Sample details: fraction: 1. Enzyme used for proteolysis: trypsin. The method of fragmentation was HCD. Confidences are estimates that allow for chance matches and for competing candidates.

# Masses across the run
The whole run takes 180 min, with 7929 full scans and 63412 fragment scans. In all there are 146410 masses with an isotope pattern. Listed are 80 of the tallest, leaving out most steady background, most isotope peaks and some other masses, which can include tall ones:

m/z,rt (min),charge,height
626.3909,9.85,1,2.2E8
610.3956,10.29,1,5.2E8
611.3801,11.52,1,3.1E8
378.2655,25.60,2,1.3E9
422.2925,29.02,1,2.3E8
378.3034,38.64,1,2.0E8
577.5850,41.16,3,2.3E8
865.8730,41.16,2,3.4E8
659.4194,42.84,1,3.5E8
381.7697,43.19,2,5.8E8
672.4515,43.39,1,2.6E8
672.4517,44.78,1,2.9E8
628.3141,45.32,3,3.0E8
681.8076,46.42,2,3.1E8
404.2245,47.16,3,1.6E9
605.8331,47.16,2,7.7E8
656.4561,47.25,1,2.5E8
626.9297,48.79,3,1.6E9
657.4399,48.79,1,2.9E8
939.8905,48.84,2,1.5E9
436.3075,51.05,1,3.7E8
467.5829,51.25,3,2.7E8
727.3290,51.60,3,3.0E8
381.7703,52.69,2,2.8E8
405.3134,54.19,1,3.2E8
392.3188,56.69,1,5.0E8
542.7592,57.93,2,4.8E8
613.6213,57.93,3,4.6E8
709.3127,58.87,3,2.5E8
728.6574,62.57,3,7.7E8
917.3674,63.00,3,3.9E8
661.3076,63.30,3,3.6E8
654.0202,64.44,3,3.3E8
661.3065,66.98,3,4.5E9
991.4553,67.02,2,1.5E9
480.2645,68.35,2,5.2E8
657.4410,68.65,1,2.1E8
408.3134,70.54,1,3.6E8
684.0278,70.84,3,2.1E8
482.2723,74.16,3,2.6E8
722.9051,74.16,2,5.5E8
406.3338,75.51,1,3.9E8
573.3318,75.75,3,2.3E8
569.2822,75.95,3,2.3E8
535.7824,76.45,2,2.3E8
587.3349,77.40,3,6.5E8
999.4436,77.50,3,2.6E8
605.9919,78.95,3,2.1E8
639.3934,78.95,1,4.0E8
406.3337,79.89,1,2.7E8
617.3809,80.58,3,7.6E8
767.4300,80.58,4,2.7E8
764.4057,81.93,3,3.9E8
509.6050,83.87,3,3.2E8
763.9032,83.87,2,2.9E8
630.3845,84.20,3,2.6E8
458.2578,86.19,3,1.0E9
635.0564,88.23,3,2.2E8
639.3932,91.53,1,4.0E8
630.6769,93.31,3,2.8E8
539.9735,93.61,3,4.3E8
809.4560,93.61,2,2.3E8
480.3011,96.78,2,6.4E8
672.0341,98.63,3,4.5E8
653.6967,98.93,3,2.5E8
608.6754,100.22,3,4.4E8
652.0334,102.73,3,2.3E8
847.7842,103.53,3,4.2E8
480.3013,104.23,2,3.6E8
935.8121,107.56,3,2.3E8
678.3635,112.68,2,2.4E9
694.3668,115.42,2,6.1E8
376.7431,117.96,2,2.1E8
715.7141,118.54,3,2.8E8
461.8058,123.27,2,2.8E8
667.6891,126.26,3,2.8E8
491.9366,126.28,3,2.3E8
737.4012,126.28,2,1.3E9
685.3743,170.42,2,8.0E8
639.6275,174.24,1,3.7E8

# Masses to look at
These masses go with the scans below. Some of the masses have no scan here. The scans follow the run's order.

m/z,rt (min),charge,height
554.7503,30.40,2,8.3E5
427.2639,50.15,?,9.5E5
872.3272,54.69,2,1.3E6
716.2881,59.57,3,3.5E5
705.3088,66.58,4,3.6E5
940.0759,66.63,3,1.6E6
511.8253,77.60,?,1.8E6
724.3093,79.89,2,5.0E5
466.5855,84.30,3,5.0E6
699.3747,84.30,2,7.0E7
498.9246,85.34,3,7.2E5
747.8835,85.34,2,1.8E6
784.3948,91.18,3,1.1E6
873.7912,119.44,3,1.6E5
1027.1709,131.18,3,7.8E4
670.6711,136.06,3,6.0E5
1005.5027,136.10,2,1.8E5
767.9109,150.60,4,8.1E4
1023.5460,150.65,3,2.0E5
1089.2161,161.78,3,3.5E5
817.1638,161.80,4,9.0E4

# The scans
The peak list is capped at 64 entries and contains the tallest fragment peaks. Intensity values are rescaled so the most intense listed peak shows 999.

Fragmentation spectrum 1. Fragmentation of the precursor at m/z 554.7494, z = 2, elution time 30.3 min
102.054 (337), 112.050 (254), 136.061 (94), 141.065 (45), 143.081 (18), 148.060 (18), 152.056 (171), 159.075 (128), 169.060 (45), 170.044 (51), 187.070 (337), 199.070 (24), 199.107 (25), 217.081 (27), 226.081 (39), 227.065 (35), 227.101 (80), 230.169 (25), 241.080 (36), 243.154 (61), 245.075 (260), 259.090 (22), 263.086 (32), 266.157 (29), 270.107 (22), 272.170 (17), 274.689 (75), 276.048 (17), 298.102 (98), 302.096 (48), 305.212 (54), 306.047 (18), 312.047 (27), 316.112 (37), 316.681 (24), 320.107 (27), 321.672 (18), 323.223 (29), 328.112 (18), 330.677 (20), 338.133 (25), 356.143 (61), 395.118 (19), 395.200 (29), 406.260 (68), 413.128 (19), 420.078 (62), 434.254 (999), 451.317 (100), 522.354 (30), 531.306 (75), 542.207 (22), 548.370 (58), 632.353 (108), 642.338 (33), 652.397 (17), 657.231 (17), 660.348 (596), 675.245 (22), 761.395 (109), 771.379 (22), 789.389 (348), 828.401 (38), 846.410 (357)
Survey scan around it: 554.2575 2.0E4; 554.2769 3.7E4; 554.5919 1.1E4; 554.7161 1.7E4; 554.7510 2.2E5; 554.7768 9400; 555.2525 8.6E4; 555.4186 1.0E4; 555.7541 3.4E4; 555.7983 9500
Proposed peptide: (+304.21)-EPEEGED (very likely, 95%)
Marked peaks: [(434.254, "b1+"), (660.348, "b3+"), (846.410, "b5+"), (789.389, "b4+"), (187.070, "internal EG"), (102.054, "E immonium"), (245.075, "y2-H2O+"), (159.075, "internal EG-CO"), (761.395, "a4+"), (632.353, "a3+"), (298.102, "internal EEG-H2O"), (227.101, "internal PE"), (531.306, "b2+"), (406.260, "a1+"), (356.143, "internal PEE"), (305.212, "whole tag"), (302.096, "y3-H2O+"), (169.060, "internal EG-H2O"), (828.401, "b5-H2O+"), (316.112, "internal EEG"), (241.080, "internal EE-H2O"), (642.338, "b3-H2O+"), (263.086, "y2+"), (320.107, "y3+"), (199.107, "internal PE-CO"), (338.133, "internal PEE-H2O"), (771.379, "b4-H2O+"), (542.207, "internal PEEGE"), (259.090, "internal EE"), (675.245, "y6+"), (657.231, "y6-H2O+")]

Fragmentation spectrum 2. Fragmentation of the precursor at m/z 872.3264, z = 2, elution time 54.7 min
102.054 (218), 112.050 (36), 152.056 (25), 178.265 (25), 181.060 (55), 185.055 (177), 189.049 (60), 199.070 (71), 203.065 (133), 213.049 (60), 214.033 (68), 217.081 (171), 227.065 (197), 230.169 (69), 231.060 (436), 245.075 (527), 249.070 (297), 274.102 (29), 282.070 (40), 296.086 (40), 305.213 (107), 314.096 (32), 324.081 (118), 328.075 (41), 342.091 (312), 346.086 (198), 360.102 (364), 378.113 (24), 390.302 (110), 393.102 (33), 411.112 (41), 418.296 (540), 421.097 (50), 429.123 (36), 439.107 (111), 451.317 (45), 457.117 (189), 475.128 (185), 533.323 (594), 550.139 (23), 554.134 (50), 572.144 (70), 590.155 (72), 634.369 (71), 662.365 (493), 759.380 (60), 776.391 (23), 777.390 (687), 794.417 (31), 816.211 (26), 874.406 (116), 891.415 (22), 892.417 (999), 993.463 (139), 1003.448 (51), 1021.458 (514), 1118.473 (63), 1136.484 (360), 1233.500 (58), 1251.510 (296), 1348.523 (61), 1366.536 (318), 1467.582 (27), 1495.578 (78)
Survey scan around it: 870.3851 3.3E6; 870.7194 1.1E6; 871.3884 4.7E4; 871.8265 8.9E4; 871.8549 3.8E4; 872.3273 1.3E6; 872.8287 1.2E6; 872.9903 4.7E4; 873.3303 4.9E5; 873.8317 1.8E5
Proposed peptide: (+304.21)-LDEDDEDDDEDD (near certain, 99%)
Marked peaks: [(892.417, "b5+"), (777.390, "b4+"), (533.323, "b2+"), (418.296, "b1+"), (245.075, "internal DE"), (1021.458, "b6+"), (662.365, "b3+"), (231.060, "y2-H2O+"), (360.102, "y3-H2O+"), (1136.484, "b7+"), (1366.536, "b9+"), (249.070, "y2+"), (1251.510, "b8+"), (102.054, "E immonium"), (346.086, "internal DDD"), (227.065, "internal DE-H2O"), (475.128, "y4-H2O+"), (217.081, "internal DE-CO"), (993.463, "a6+"), (874.406, "b5-H2O+"), (390.302, "a1+"), (305.213, "whole tag"), (1495.578, "b10+"), (590.155, "y5-H2O+"), (634.369, "a3+"), (1118.473, "b7-H2O+"), (1348.523, "b9-H2O+"), (759.380, "b4-H2O+"), (1233.500, "b8-H2O+"), (1003.448, "b6-H2O+"), (1467.582, "a10+"), (378.113, "y3+")]

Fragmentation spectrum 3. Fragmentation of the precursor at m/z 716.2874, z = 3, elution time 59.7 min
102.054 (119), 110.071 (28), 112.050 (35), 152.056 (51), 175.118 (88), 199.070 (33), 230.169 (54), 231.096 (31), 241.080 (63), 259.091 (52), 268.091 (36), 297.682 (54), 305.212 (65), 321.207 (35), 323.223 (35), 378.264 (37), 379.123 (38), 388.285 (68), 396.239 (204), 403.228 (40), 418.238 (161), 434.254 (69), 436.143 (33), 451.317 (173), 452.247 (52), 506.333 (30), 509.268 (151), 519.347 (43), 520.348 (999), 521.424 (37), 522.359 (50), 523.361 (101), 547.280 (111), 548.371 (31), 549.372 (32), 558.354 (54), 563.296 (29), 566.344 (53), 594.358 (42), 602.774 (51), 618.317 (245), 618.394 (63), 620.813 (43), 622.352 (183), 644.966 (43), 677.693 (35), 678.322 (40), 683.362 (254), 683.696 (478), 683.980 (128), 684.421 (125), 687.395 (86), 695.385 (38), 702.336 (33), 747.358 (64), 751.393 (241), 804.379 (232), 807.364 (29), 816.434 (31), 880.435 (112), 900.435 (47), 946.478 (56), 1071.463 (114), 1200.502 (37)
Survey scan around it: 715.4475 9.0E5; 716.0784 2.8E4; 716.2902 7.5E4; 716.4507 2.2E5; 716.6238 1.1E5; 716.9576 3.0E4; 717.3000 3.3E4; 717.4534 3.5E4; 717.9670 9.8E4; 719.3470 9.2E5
Proposed peptide: (+304.21)-M(+15.99)GLEES(+79.97)S(+79.97)EGEAEGSVR (near certain, 98%)
Marked peaks: [(618.317, "y6+"), (751.393, "b4+"), (804.379, "y8+"), (622.352, "b3+"), (418.238, "y4+"), (509.268, "b2+"), (102.054, "E immonium"), (880.435, "b5+"), (547.280, "y5+"), (175.118, "y1+"), (687.395, "b4-CH4SO+"), (305.212, "whole tag"), (747.358, "y7+"), (558.354, "b3-CH4SO+"), (452.247, "b1+"), (594.358, "a3+"), (816.434, "b5-CH4SO+")]

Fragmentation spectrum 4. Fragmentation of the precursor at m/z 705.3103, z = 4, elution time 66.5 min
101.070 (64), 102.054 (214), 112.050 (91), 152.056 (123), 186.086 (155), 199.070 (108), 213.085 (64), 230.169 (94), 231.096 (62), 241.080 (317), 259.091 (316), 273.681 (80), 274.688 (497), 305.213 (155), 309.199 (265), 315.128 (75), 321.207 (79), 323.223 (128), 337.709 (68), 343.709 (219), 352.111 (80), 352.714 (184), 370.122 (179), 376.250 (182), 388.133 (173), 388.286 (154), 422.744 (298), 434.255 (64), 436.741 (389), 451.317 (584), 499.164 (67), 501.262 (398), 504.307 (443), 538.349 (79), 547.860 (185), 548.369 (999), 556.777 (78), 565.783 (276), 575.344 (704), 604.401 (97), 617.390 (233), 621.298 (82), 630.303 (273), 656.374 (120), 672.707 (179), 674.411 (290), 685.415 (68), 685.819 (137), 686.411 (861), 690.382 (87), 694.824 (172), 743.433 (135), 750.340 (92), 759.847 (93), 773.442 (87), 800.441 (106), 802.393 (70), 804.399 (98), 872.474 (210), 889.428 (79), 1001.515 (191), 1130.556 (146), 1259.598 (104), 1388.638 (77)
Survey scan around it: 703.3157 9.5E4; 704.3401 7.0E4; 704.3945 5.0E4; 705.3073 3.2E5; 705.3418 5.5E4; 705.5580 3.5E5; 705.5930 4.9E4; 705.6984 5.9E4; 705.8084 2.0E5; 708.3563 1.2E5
Proposed peptide: (+304.21)-AQAVS(+79.97)EEEEEEEGQSSS(+79.97)PK(+304.21) (near certain, 98%)
Marked peaks: [(548.369, "y2+"), (575.344, "b3+"), (451.317, "y1+"), (274.688, "y2++"), (504.307, "b2+"), (241.080, "internal EE-H2O"), (259.091, "internal EE"), (674.411, "b4+"), (309.199, "y3-H3PO4++"), (617.390, "y3-H3PO4+"), (102.054, "E immonium"), (872.474, "b6-H3PO4+"), (1001.515, "b7-H3PO4+"), (352.714, "y4-H3PO4++"), (376.250, "b1+"), (370.122, "internal EEE-H2O"), (388.133, "internal EEE"), (305.213, "whole tag"), (186.086, "internal GQ"), (1130.556, "b8-H3PO4+"), (743.433, "b5-H3PO4+"), (1259.598, "b9-H3PO4+"), (889.428, "y5+"), (1388.638, "b10-H3PO4+"), (315.128, "internal EGQ"), (802.393, "y4+"), (101.070, "Q immonium"), (231.096, "internal EE-CO")]

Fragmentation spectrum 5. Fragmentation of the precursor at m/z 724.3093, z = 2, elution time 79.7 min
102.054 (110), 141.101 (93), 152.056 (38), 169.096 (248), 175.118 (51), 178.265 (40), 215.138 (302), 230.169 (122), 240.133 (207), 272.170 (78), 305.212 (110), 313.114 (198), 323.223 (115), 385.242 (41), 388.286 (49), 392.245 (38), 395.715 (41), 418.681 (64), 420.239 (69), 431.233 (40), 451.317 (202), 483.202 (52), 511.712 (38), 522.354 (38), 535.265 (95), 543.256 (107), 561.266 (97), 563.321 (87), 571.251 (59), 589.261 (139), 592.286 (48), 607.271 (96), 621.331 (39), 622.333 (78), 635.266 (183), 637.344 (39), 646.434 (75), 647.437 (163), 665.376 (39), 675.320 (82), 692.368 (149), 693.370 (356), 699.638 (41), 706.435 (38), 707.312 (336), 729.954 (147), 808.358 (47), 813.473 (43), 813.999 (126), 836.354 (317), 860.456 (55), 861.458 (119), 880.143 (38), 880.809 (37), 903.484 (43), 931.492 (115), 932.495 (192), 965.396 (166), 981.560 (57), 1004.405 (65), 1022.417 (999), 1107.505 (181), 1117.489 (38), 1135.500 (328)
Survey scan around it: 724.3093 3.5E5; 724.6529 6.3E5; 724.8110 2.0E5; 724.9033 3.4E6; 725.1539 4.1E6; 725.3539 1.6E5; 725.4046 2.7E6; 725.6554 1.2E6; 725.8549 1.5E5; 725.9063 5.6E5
Proposed peptide: (+304.21)-DDGDEEGLLT(+79.97) (near certain, 99%)
Marked peaks: [(1022.417, "b7+"), (707.312, "b4+"), (1135.500, "b8+"), (836.354, "b5+"), (215.138, "y2-H3PO4+"), (313.114, "y2+"), (1107.505, "a8+"), (965.396, "b6+"), (102.054, "y1-H3PO4+"), (305.212, "whole tag"), (535.265, "b2+"), (675.320, "prec-H3PO4++"), (420.239, "b1+"), (1004.405, "b7-H2O+"), (592.286, "b3+"), (808.358, "a5+"), (385.242, "y4-H3PO4+"), (1117.489, "b8-H2O+"), (392.245, "a1+")]

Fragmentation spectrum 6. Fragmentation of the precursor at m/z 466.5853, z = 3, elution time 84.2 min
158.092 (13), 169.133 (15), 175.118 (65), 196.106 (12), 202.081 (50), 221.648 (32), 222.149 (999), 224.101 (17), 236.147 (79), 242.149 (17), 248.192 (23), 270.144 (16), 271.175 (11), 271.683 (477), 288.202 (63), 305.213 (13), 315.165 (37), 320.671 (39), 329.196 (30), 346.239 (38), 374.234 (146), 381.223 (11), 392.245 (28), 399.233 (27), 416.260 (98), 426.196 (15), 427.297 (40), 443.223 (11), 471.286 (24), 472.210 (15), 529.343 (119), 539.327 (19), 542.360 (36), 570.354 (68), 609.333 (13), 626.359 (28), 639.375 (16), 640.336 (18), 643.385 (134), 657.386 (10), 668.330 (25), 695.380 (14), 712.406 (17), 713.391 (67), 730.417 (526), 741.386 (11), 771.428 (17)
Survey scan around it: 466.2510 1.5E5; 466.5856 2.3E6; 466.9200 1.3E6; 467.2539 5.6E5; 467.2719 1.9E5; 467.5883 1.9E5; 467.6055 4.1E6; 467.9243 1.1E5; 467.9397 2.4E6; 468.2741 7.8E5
Proposed peptide: (+304.21)-S(+79.97)PVSNLQLR (near certain, 99%)
Marked peaks: [(730.417, "y6+"), (643.385, "y5+"), (529.343, "y4+"), (416.260, "y3+"), (570.354, "b3-H3PO4+"), (713.391, "y6-NH3+"), (175.118, "y1+"), (288.202, "y2+"), (315.165, "internal SNL"), (626.359, "y5-NH3+"), (399.233, "y3-NH3+"), (668.330, "b3+"), (471.286, "b2-H3PO4+"), (640.336, "a3+"), (712.406, "y6-H2O+"), (771.428, "b5-H3PO4+"), (472.210, "b1+"), (158.092, "y1-NH3+"), (305.213, "whole tag"), (443.223, "internal SNLQ"), (271.175, "y2-NH3+"), (657.386, "b4-H3PO4+")]

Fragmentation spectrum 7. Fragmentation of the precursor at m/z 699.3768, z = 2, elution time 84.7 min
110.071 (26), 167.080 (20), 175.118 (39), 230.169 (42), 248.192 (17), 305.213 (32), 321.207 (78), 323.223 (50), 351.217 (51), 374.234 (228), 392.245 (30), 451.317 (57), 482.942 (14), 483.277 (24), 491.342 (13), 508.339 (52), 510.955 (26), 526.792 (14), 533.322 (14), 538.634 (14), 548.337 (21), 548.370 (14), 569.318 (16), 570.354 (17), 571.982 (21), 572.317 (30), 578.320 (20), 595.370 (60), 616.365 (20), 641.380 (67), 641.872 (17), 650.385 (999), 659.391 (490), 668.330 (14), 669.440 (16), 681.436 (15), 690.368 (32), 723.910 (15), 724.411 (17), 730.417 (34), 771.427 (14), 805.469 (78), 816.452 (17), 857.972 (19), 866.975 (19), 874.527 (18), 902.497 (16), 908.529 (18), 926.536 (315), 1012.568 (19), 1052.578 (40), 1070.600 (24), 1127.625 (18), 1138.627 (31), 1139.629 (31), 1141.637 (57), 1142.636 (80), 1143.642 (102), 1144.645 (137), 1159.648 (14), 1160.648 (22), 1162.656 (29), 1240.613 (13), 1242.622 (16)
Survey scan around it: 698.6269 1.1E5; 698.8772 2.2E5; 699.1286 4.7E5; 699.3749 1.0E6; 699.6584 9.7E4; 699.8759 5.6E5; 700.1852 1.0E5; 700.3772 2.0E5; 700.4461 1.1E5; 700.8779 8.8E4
The same neutral mass as scan 6, in a different charge state and at about the same time. The peaks in common include that scan's b3+, y1+ and y6+.
Proposed peptide: (+304.21)-S(+79.97)PVSNLQLR (likely, 65%)
Marked peaks: [(650.385, "prec-H3PO4++"), (926.536, "y8+"), (175.118, "y1+"), (730.417, "y6+"), (305.213, "whole tag"), (690.368, "prec-H2O++"), (1012.568, "b7-H3PO4+"), (908.529, "y8-H2O+"), (570.354, "b3-H3PO4+"), (771.427, "b5-H3PO4+"), (668.330, "b3+")]

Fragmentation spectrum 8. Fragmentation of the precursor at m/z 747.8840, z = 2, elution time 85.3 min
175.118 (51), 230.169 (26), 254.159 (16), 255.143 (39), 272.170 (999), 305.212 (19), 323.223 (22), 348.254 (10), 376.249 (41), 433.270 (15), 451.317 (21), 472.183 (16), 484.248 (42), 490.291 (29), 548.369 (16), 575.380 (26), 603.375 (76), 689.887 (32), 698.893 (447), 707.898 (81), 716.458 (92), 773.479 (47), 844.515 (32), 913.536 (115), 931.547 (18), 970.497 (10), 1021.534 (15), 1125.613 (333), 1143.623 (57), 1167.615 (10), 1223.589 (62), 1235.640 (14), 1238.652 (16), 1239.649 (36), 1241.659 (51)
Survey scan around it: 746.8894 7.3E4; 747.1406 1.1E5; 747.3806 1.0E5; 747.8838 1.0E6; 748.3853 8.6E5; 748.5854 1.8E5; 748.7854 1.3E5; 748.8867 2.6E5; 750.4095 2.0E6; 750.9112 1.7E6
Proposed peptide: (+304.21)-AGGLLGAS(+79.97)PDPR (near certain, 99%)
Marked peaks: [(272.170, "y2+"), (698.893, "prec-H3PO4++"), (1125.613, "b10-H3PO4+"), (913.536, "b8-H3PO4+"), (716.458, "b5+"), (603.375, "b4+"), (1223.589, "b10+"), (175.118, "y1+"), (773.479, "b6+"), (484.248, "y4+"), (376.249, "b1+"), (255.143, "y2-NH3+"), (844.515, "b7+"), (490.291, "b3+"), (575.380, "a4+"), (305.212, "whole tag"), (254.159, "y2-H2O+"), (433.270, "b2+"), (1021.534, "y11-H3PO4+"), (348.254, "a1+")]

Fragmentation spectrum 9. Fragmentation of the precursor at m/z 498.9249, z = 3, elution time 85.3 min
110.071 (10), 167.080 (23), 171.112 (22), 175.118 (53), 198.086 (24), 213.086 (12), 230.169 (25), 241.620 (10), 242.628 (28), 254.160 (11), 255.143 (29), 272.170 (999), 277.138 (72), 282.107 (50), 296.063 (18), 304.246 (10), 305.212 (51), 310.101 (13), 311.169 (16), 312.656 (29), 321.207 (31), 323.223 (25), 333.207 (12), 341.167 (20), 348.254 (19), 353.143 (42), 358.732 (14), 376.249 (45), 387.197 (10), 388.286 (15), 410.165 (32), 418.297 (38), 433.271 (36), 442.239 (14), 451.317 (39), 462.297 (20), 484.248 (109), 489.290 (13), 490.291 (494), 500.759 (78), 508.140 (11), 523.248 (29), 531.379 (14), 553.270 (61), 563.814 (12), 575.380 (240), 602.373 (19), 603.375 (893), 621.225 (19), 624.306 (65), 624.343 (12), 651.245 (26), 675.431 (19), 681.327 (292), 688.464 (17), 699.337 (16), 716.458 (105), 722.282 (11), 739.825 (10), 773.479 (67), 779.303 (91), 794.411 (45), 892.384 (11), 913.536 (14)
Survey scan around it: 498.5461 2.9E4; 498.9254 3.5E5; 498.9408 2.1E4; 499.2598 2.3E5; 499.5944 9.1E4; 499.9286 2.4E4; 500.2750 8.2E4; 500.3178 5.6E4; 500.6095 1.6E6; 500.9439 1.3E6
The same neutral mass as scan 8, in a different charge state and at about the same time. The peaks in common include scan 8's b2+, b3+, b4+, b5+, b6+, y1+, y2+ and y4+.
Proposed peptide: (+304.21)-AGGLLGAS(+79.97)PDPR (near certain, 99%)
Marked peaks: [(272.170, "y2+"), (603.375, "b4+"), (490.291, "b3+"), (681.327, "y7-H3PO4+"), (575.380, "a4+"), (484.248, "y4+"), (716.458, "b5+"), (779.303, "y7+"), (277.138, "y5-H3PO4++"), (773.479, "b6+"), (624.306, "y6-H3PO4+"), (553.270, "y5-H3PO4+"), (175.118, "y1+"), (305.212, "whole tag"), (376.249, "b1+"), (794.411, "y8-H3PO4+"), (433.271, "b2+"), (312.656, "y6-H3PO4++"), (255.143, "y2-NH3+"), (242.628, "y4++"), (651.245, "y5+"), (171.112, "internal GL"), (341.167, "y7-H3PO4++"), (462.297, "a3+"), (348.254, "a1+"), (296.063, "internal GAS(+79.97)"), (688.464, "a5+"), (913.536, "b8-H3PO4+"), (213.086, "internal PD"), (892.384, "y8+"), (722.282, "y6+"), (254.160, "y2-H2O+"), (387.197, "y3+")]

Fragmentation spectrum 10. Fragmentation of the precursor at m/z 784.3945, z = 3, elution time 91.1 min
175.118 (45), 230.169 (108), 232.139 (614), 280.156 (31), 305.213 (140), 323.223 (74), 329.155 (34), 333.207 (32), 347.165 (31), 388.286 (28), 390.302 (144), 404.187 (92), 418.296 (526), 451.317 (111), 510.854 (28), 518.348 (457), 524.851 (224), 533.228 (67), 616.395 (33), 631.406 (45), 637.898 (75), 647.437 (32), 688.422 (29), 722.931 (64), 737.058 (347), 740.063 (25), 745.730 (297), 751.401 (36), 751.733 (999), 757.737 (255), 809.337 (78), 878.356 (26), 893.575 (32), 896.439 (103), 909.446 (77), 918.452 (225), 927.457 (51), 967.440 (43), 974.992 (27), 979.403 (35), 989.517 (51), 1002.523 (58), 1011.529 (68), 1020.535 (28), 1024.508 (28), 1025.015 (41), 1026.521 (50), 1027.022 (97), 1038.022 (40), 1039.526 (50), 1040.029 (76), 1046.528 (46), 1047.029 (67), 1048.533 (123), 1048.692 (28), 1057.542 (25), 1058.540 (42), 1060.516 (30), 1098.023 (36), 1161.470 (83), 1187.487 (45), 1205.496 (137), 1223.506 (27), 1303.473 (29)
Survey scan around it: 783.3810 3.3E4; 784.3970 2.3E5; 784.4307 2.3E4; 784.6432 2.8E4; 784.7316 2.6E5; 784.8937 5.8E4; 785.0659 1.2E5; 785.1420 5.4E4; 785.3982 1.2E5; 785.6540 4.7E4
Proposed peptide: (+304.21)-LPTK(+304.21)PETS(+79.97)FEEGDGR (very likely, 95%)
Marked peaks: [(751.733, "prec-H3PO4+++"), (232.139, "y2+"), (418.296, "b1+"), (918.452, "y14-H3PO4++"), (524.851, "b4++"), (390.302, "a1+"), (305.213, "whole tag"), (1205.496, "y11-H3PO4+"), (404.187, "y4+"), (809.337, "y7+"), (637.898, "b6++"), (1011.529, "b13-H3PO4++"), (533.228, "y5+"), (722.931, "b8-H3PO4++"), (631.406, "internal PTK(+304.21)"), (175.118, "y1+"), (967.440, "y14++"), (979.403, "y9-H3PO4+"), (329.155, "y3-H2O+"), (616.395, "b3+"), (347.165, "y3+"), (1060.516, "b13++"), (688.422, "b7++"), (1303.473, "y11+"), (1048.692, "b4+"), (878.356, "y8-H3PO4+")]

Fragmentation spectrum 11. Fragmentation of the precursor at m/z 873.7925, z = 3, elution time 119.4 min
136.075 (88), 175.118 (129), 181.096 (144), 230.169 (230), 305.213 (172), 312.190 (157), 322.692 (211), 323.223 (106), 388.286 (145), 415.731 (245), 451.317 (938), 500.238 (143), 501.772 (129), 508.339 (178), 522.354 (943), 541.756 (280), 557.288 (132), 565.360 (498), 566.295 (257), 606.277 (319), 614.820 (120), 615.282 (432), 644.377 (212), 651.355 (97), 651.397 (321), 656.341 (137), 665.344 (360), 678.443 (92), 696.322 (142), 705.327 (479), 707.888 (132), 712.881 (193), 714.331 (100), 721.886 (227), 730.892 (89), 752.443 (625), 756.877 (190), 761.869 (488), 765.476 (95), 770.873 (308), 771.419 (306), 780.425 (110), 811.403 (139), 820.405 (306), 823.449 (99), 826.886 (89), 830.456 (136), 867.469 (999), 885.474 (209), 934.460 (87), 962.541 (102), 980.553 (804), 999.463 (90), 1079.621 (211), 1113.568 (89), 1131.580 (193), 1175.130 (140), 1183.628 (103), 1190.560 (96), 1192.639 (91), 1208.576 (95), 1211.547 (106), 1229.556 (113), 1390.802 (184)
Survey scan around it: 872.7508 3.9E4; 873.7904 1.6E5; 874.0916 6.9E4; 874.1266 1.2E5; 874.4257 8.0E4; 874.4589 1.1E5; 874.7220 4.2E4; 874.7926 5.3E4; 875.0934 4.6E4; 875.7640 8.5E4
Proposed peptide: (+304.21)-RNS(+79.97)WATEPTLVLDTEAK(+304.21) (near certain, 98%)
Marked peaks: [(867.469, "y5+"), (522.354, "y2+"), (451.317, "y1+"), (980.553, "y6+"), (752.443, "y4+"), (761.869, "b10-H2O++"), (705.327, "b9-H2O++"), (615.282, "b7++"), (665.344, "b9-H3PO4++"), (651.397, "y3+"), (606.277, "b7-H2O++"), (770.873, "b10++"), (771.419, "b11-H3PO4++"), (820.405, "b11++"), (541.756, "b6-H2O++"), (566.295, "b7-H3PO4++"), (415.731, "b4-H3PO4++"), (721.886, "b10-H3PO4++"), (644.377, "b3-H3PO4+"), (322.692, "b3-H3PO4++"), (1079.621, "y7+"), (885.474, "b13-H3PO4++"), (1131.580, "b7-H3PO4+"), (1390.802, "y10+"), (305.213, "whole tag"), (312.190, "internal PTL"), (500.238, "b5++"), (811.403, "b11-H2O++"), (830.456, "b4-H3PO4+"), (501.772, "b6-H3PO4++"), (614.820, "b8-H3PO4++"), (1229.556, "b7+"), (1211.547, "b7-H2O+"), (962.541, "y6-H2O+"), (714.331, "b9++"), (999.463, "b5+"), (934.460, "b13++")]

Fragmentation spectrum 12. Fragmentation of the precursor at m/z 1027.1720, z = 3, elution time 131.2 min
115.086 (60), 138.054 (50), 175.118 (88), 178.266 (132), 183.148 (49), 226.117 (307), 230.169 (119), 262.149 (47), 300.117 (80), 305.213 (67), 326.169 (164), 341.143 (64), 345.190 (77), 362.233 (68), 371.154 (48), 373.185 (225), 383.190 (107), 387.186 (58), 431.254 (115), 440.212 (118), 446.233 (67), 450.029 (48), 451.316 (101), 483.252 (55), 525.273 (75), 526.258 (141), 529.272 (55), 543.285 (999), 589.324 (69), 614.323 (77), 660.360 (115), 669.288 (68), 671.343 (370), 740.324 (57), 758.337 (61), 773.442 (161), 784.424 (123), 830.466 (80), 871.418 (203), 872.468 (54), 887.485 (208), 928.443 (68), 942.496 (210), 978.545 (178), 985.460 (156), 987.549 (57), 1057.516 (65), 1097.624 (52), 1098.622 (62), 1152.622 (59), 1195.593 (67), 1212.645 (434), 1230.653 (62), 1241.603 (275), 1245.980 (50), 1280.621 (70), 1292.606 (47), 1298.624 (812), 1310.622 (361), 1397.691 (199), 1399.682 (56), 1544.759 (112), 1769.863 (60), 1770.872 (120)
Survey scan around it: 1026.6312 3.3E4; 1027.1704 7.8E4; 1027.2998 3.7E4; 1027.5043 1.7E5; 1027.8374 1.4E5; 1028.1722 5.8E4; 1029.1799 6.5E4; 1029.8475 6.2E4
Proposed peptide: (+304.21)-GS(+79.97)GTALGGPLDPQFVGPSDASLGAPPSSR (very likely, 95%)
Marked peaks: [(543.285, "y5+"), (1298.624, "y14+"), (1212.645, "b11-H3PO4+"), (671.343, "y7+"), (1310.622, "b11+"), (226.117, "internal PQ"), (1241.603, "y13+"), (373.185, "internal PQF"), (942.496, "y10+"), (887.485, "b8-H3PO4+"), (871.418, "b6+"), (1397.691, "y15+"), (326.169, "internal PLD"), (773.442, "b6-H3PO4+"), (985.460, "b8+"), (526.258, "y5-NH3+"), (784.424, "y8+"), (1770.872, "y18+ isotope"), (660.360, "b5-H3PO4+"), (431.254, "b2-H3PO4+"), (1544.759, "y16+"), (383.190, "internal GPLD"), (175.118, "y1+"), (830.466, "b7-H3PO4+"), (300.117, "internal PSD"), (614.323, "y6+"), (525.273, "y5-H2O+"), (1280.621, "y14-H2O+"), (589.324, "b4-H3PO4+"), (362.233, "b1+"), (669.288, "b4-H2O+"), (928.443, "b7+"), (305.213, "whole tag"), (1195.593, "b10+"), (446.233, "y4+"), (1057.516, "y11+"), (341.143, "internal DPQ"), (1098.622, "b10-H3PO4+ isotope"), (758.337, "b5+"), (1769.863, "y18+"), (387.186, "internal DASL"), (740.324, "b5-H2O+"), (529.272, "internal PQFVG"), (1097.624, "b10-H3PO4+"), (371.154, "internal PSDA"), (1292.606, "b11-H2O+"), (262.149, "y2+")]

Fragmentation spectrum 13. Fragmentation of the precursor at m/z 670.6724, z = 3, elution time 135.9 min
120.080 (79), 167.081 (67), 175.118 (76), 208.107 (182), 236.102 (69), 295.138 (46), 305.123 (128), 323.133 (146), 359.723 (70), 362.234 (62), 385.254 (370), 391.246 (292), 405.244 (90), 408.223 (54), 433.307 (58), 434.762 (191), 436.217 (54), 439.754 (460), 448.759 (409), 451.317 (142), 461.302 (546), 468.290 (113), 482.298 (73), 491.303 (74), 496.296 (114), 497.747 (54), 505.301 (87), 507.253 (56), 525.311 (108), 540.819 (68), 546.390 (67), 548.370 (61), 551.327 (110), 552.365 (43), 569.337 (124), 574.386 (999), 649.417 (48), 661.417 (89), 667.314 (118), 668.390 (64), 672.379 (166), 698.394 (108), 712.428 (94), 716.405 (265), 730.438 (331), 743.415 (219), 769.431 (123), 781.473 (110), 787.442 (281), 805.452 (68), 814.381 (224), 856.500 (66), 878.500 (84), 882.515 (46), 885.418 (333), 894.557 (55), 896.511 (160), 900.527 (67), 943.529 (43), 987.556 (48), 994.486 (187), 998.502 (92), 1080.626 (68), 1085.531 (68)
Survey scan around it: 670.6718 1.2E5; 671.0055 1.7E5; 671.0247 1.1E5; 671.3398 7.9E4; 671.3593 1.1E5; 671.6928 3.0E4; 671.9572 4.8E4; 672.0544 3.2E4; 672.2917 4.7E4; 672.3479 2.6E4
Proposed peptide: (+304.21)-GVLSS(+79.97)PSLAFTT(+79.97)PIR (very likely, 95%)
Marked peaks: [(574.386, "b3+"), (461.302, "b2+"), (385.254, "y3+"), (885.418, "y7+"), (730.438, "b5-H3PO4+"), (787.442, "y7-H3PO4+"), (716.405, "y6-H3PO4+"), (814.381, "y6+"), (994.486, "b7-H2O+"), (569.337, "y5-H3PO4+"), (667.314, "y5+"), (468.290, "y4-H3PO4+"), (998.502, "y8+"), (661.417, "b4+"), (120.080, "F immonium"), (175.118, "y1+"), (1085.531, "y9+"), (546.390, "a3+"), (900.527, "y8-H3PO4+"), (362.234, "b1+"), (433.307, "a2+"), (987.556, "y9-H3PO4+")]

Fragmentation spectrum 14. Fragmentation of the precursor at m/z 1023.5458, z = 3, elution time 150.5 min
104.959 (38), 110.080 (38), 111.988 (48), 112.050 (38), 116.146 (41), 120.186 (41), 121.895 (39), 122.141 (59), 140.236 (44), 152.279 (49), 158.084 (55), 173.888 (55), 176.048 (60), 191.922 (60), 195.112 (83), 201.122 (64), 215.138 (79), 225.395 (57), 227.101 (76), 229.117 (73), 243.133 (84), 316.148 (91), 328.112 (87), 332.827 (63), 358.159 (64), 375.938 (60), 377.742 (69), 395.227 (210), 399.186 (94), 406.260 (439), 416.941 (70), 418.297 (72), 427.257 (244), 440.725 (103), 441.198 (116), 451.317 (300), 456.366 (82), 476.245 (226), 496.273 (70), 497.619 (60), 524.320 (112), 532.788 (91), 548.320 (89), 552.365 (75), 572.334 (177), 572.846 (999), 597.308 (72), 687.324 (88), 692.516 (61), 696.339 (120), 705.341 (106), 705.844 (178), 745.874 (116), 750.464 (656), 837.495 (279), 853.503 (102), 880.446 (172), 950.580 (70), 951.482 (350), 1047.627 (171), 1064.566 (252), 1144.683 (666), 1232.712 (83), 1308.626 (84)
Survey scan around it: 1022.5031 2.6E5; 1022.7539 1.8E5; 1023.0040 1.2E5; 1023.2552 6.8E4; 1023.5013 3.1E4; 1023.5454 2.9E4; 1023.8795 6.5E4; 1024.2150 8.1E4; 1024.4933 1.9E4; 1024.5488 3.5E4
Proposed peptide: (+304.21)-TPS(+79.97)PLALEDTVELSSPPLSPTTK(+304.21) (near certain, 98%)
Marked peaks: [(572.846, "y8++"), (1144.683, "y8+"), (750.464, "y4+"), (406.260, "b1+"), (951.482, "b6+"), (451.317, "y1+"), (837.495, "y5+"), (1064.566, "b7+"), (395.227, "internal SPPL"), (572.334, "b3-H3PO4+"), (880.446, "b5+"), (1047.627, "y7+"), (524.320, "y7++"), (853.503, "b6-H3PO4+"), (316.148, "internal DTV"), (1308.626, "b9+"), (243.133, "internal LE"), (195.112, "internal PP"), (215.138, "internal LE-CO"), (552.365, "y2+"), (229.117, "internal VE"), (496.273, "internal PLSPT"), (950.580, "y6+"), (358.159, "internal LED"), (201.122, "internal TV")]

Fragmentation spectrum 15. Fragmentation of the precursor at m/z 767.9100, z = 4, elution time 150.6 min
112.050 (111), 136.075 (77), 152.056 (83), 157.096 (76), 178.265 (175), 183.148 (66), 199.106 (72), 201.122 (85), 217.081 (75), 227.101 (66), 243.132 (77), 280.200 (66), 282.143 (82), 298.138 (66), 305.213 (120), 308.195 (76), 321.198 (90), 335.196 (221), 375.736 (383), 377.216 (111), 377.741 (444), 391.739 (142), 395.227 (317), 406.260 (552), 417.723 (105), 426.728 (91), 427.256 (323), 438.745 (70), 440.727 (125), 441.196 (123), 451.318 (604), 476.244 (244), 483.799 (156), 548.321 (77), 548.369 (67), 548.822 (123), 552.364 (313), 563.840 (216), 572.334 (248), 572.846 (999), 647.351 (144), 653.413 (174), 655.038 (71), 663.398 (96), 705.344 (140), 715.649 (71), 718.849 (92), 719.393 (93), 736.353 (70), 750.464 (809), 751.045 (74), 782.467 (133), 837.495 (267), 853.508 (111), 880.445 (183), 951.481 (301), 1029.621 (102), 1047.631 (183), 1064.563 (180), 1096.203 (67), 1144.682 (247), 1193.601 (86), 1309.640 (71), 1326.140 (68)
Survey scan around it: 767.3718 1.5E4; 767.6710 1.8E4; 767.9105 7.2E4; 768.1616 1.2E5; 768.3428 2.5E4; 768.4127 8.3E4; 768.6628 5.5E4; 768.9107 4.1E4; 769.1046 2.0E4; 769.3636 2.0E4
The same neutral mass as scan 14, at another charge and at about the same time. Recurring here: scan 14's b7+, y1+, y2+, y4+, y5+, y7+, y8+ and y8++.
Proposed peptide: (+304.21)-TPS(+79.97)PLALEDTVELSSPPLSPTTK(+304.21) (near certain, 98%)
Marked peaks: [(572.846, "y8++"), (750.464, "y4+"), (451.318, "y1+"), (406.260, "b1+"), (375.736, "y4++"), (395.227, "internal SPPL"), (552.364, "y2+"), (951.481, "b6+"), (837.495, "y5+"), (572.334, "b3-H3PO4+"), (1144.682, "y8+"), (563.840, "y8-H2O++"), (880.445, "b5+"), (1047.631, "y7+"), (1064.563, "b7+"), (653.413, "y3+"), (782.467, "b5-H3PO4+"), (305.213, "whole tag"), (853.508, "b6-H3PO4+"), (1029.621, "y7-H2O+"), (1193.601, "b8+"), (201.122, "internal TV"), (282.143, "internal SPP"), (243.132, "internal LE"), (308.195, "internal PPL"), (217.081, "internal DT"), (199.106, "internal PT")]

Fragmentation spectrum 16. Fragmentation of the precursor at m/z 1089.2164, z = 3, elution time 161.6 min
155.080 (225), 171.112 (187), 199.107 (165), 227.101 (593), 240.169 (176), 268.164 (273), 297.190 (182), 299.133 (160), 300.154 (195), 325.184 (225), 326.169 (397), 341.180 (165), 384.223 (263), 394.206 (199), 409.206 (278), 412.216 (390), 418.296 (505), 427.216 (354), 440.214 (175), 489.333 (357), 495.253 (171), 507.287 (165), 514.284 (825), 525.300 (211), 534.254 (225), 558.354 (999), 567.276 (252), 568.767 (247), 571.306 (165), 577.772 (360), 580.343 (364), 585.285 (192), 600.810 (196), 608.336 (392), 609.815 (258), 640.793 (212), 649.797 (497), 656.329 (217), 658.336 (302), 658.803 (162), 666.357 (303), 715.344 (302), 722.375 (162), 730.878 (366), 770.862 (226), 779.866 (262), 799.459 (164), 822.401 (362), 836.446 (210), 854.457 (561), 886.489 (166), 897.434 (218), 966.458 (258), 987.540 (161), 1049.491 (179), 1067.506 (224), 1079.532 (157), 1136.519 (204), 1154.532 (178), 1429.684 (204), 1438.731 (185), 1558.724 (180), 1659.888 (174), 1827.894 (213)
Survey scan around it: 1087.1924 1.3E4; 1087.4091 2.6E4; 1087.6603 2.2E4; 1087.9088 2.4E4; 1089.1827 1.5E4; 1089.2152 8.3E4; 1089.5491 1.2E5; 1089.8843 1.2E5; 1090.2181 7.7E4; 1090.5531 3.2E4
Proposed peptide: (+304.21)-LAS(+79.97)PSGSTSSGLEVVAPEVTSAPVSGPGILD (very likely, 90%)
Marked peaks: [(558.354, "b3-H3PO4+"), (514.284, "y5+"), (854.457, "y9+"), (418.296, "b1+"), (326.169, "internal PEV"), (822.401, "b5-H2O+"), (489.333, "b2+"), (427.216, "internal PEVT"), (658.336, "y7+"), (268.164, "internal VAP"), (966.458, "b7-H2O+"), (325.184, "internal GPGI"), (1067.506, "b8-H2O+"), (897.434, "b6+"), (656.329, "b3+"), (1827.894, "b16+"), (836.446, "y9-H2O+"), (1429.684, "b12+"), (300.154, "internal GLE"), (585.285, "internal PEVTSA"), (1438.731, "y15+"), (1558.724, "b13+"), (1154.532, "b9-H2O+"), (495.253, "internal PVSGPG"), (886.489, "b7-H3PO4+"), (571.306, "y6+"), (341.180, "internal PVSG"), (799.459, "b6-H3PO4+"), (987.540, "b8-H3PO4+"), (299.133, "internal SGPG")]

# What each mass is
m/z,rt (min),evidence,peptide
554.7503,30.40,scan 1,(+304.21)-EPEEGED
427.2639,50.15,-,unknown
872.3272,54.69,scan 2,(+304.21)-LDEDDEDDDEDD
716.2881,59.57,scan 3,(+304.21)-M(+15.99)GLEES(+79.97)S(+79.97)EGEAEGSVR
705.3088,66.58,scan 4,(+304.21)-AQAVS(+79.97)EEEEEEEGQSSS(+79.97)PK(+304.21)
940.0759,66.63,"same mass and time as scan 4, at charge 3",(+304.21)-AQAVS(+79.97)EEEEEEEGQSSS(+79.97)PK(+304.21)
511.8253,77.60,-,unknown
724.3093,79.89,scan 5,(+304.21)-DDGDEEGLLT(+79.97)
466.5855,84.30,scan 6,(+304.21)-S(+79.97)PVSNLQLR
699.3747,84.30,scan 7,(+304.21)-S(+79.97)PVSNLQLR (uncertain)
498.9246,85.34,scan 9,(+304.21)-AGGLLGAS(+79.97)PDPR
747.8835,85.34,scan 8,(+304.21)-AGGLLGAS(+79.97)PDPR
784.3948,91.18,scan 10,(+304.21)-LPTK(+304.21)PETS(+79.97)FEEGDGR
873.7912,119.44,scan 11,(+304.21)-RNS(+79.97)WATEPTLVLDTEAK(+304.21)
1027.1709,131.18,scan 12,(+304.21)-GS(+79.97)GTALGGPLDPQFVGPSDASLGAPPSSR
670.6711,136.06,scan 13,(+304.21)-GVLSS(+79.97)PSLAFTT(+79.97)PIR
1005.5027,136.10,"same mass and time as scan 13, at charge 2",(+304.21)-GVLSS(+79.97)PSLAFTT(+79.97)PIR
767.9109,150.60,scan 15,(+304.21)-TPS(+79.97)PLALEDTVELSSPPLSPTTK(+304.21)
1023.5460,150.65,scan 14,(+304.21)-TPS(+79.97)PLALEDTVELSSPPLSPTTK(+304.21)
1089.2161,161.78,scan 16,(+304.21)-LAS(+79.97)PSGSTSSGLEVVAPEVTSAPVSGPGILD
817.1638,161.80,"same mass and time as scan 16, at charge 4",(+304.21)-LAS(+79.97)PSGSTSSGLEVVAPEVTSAPVSGPGILD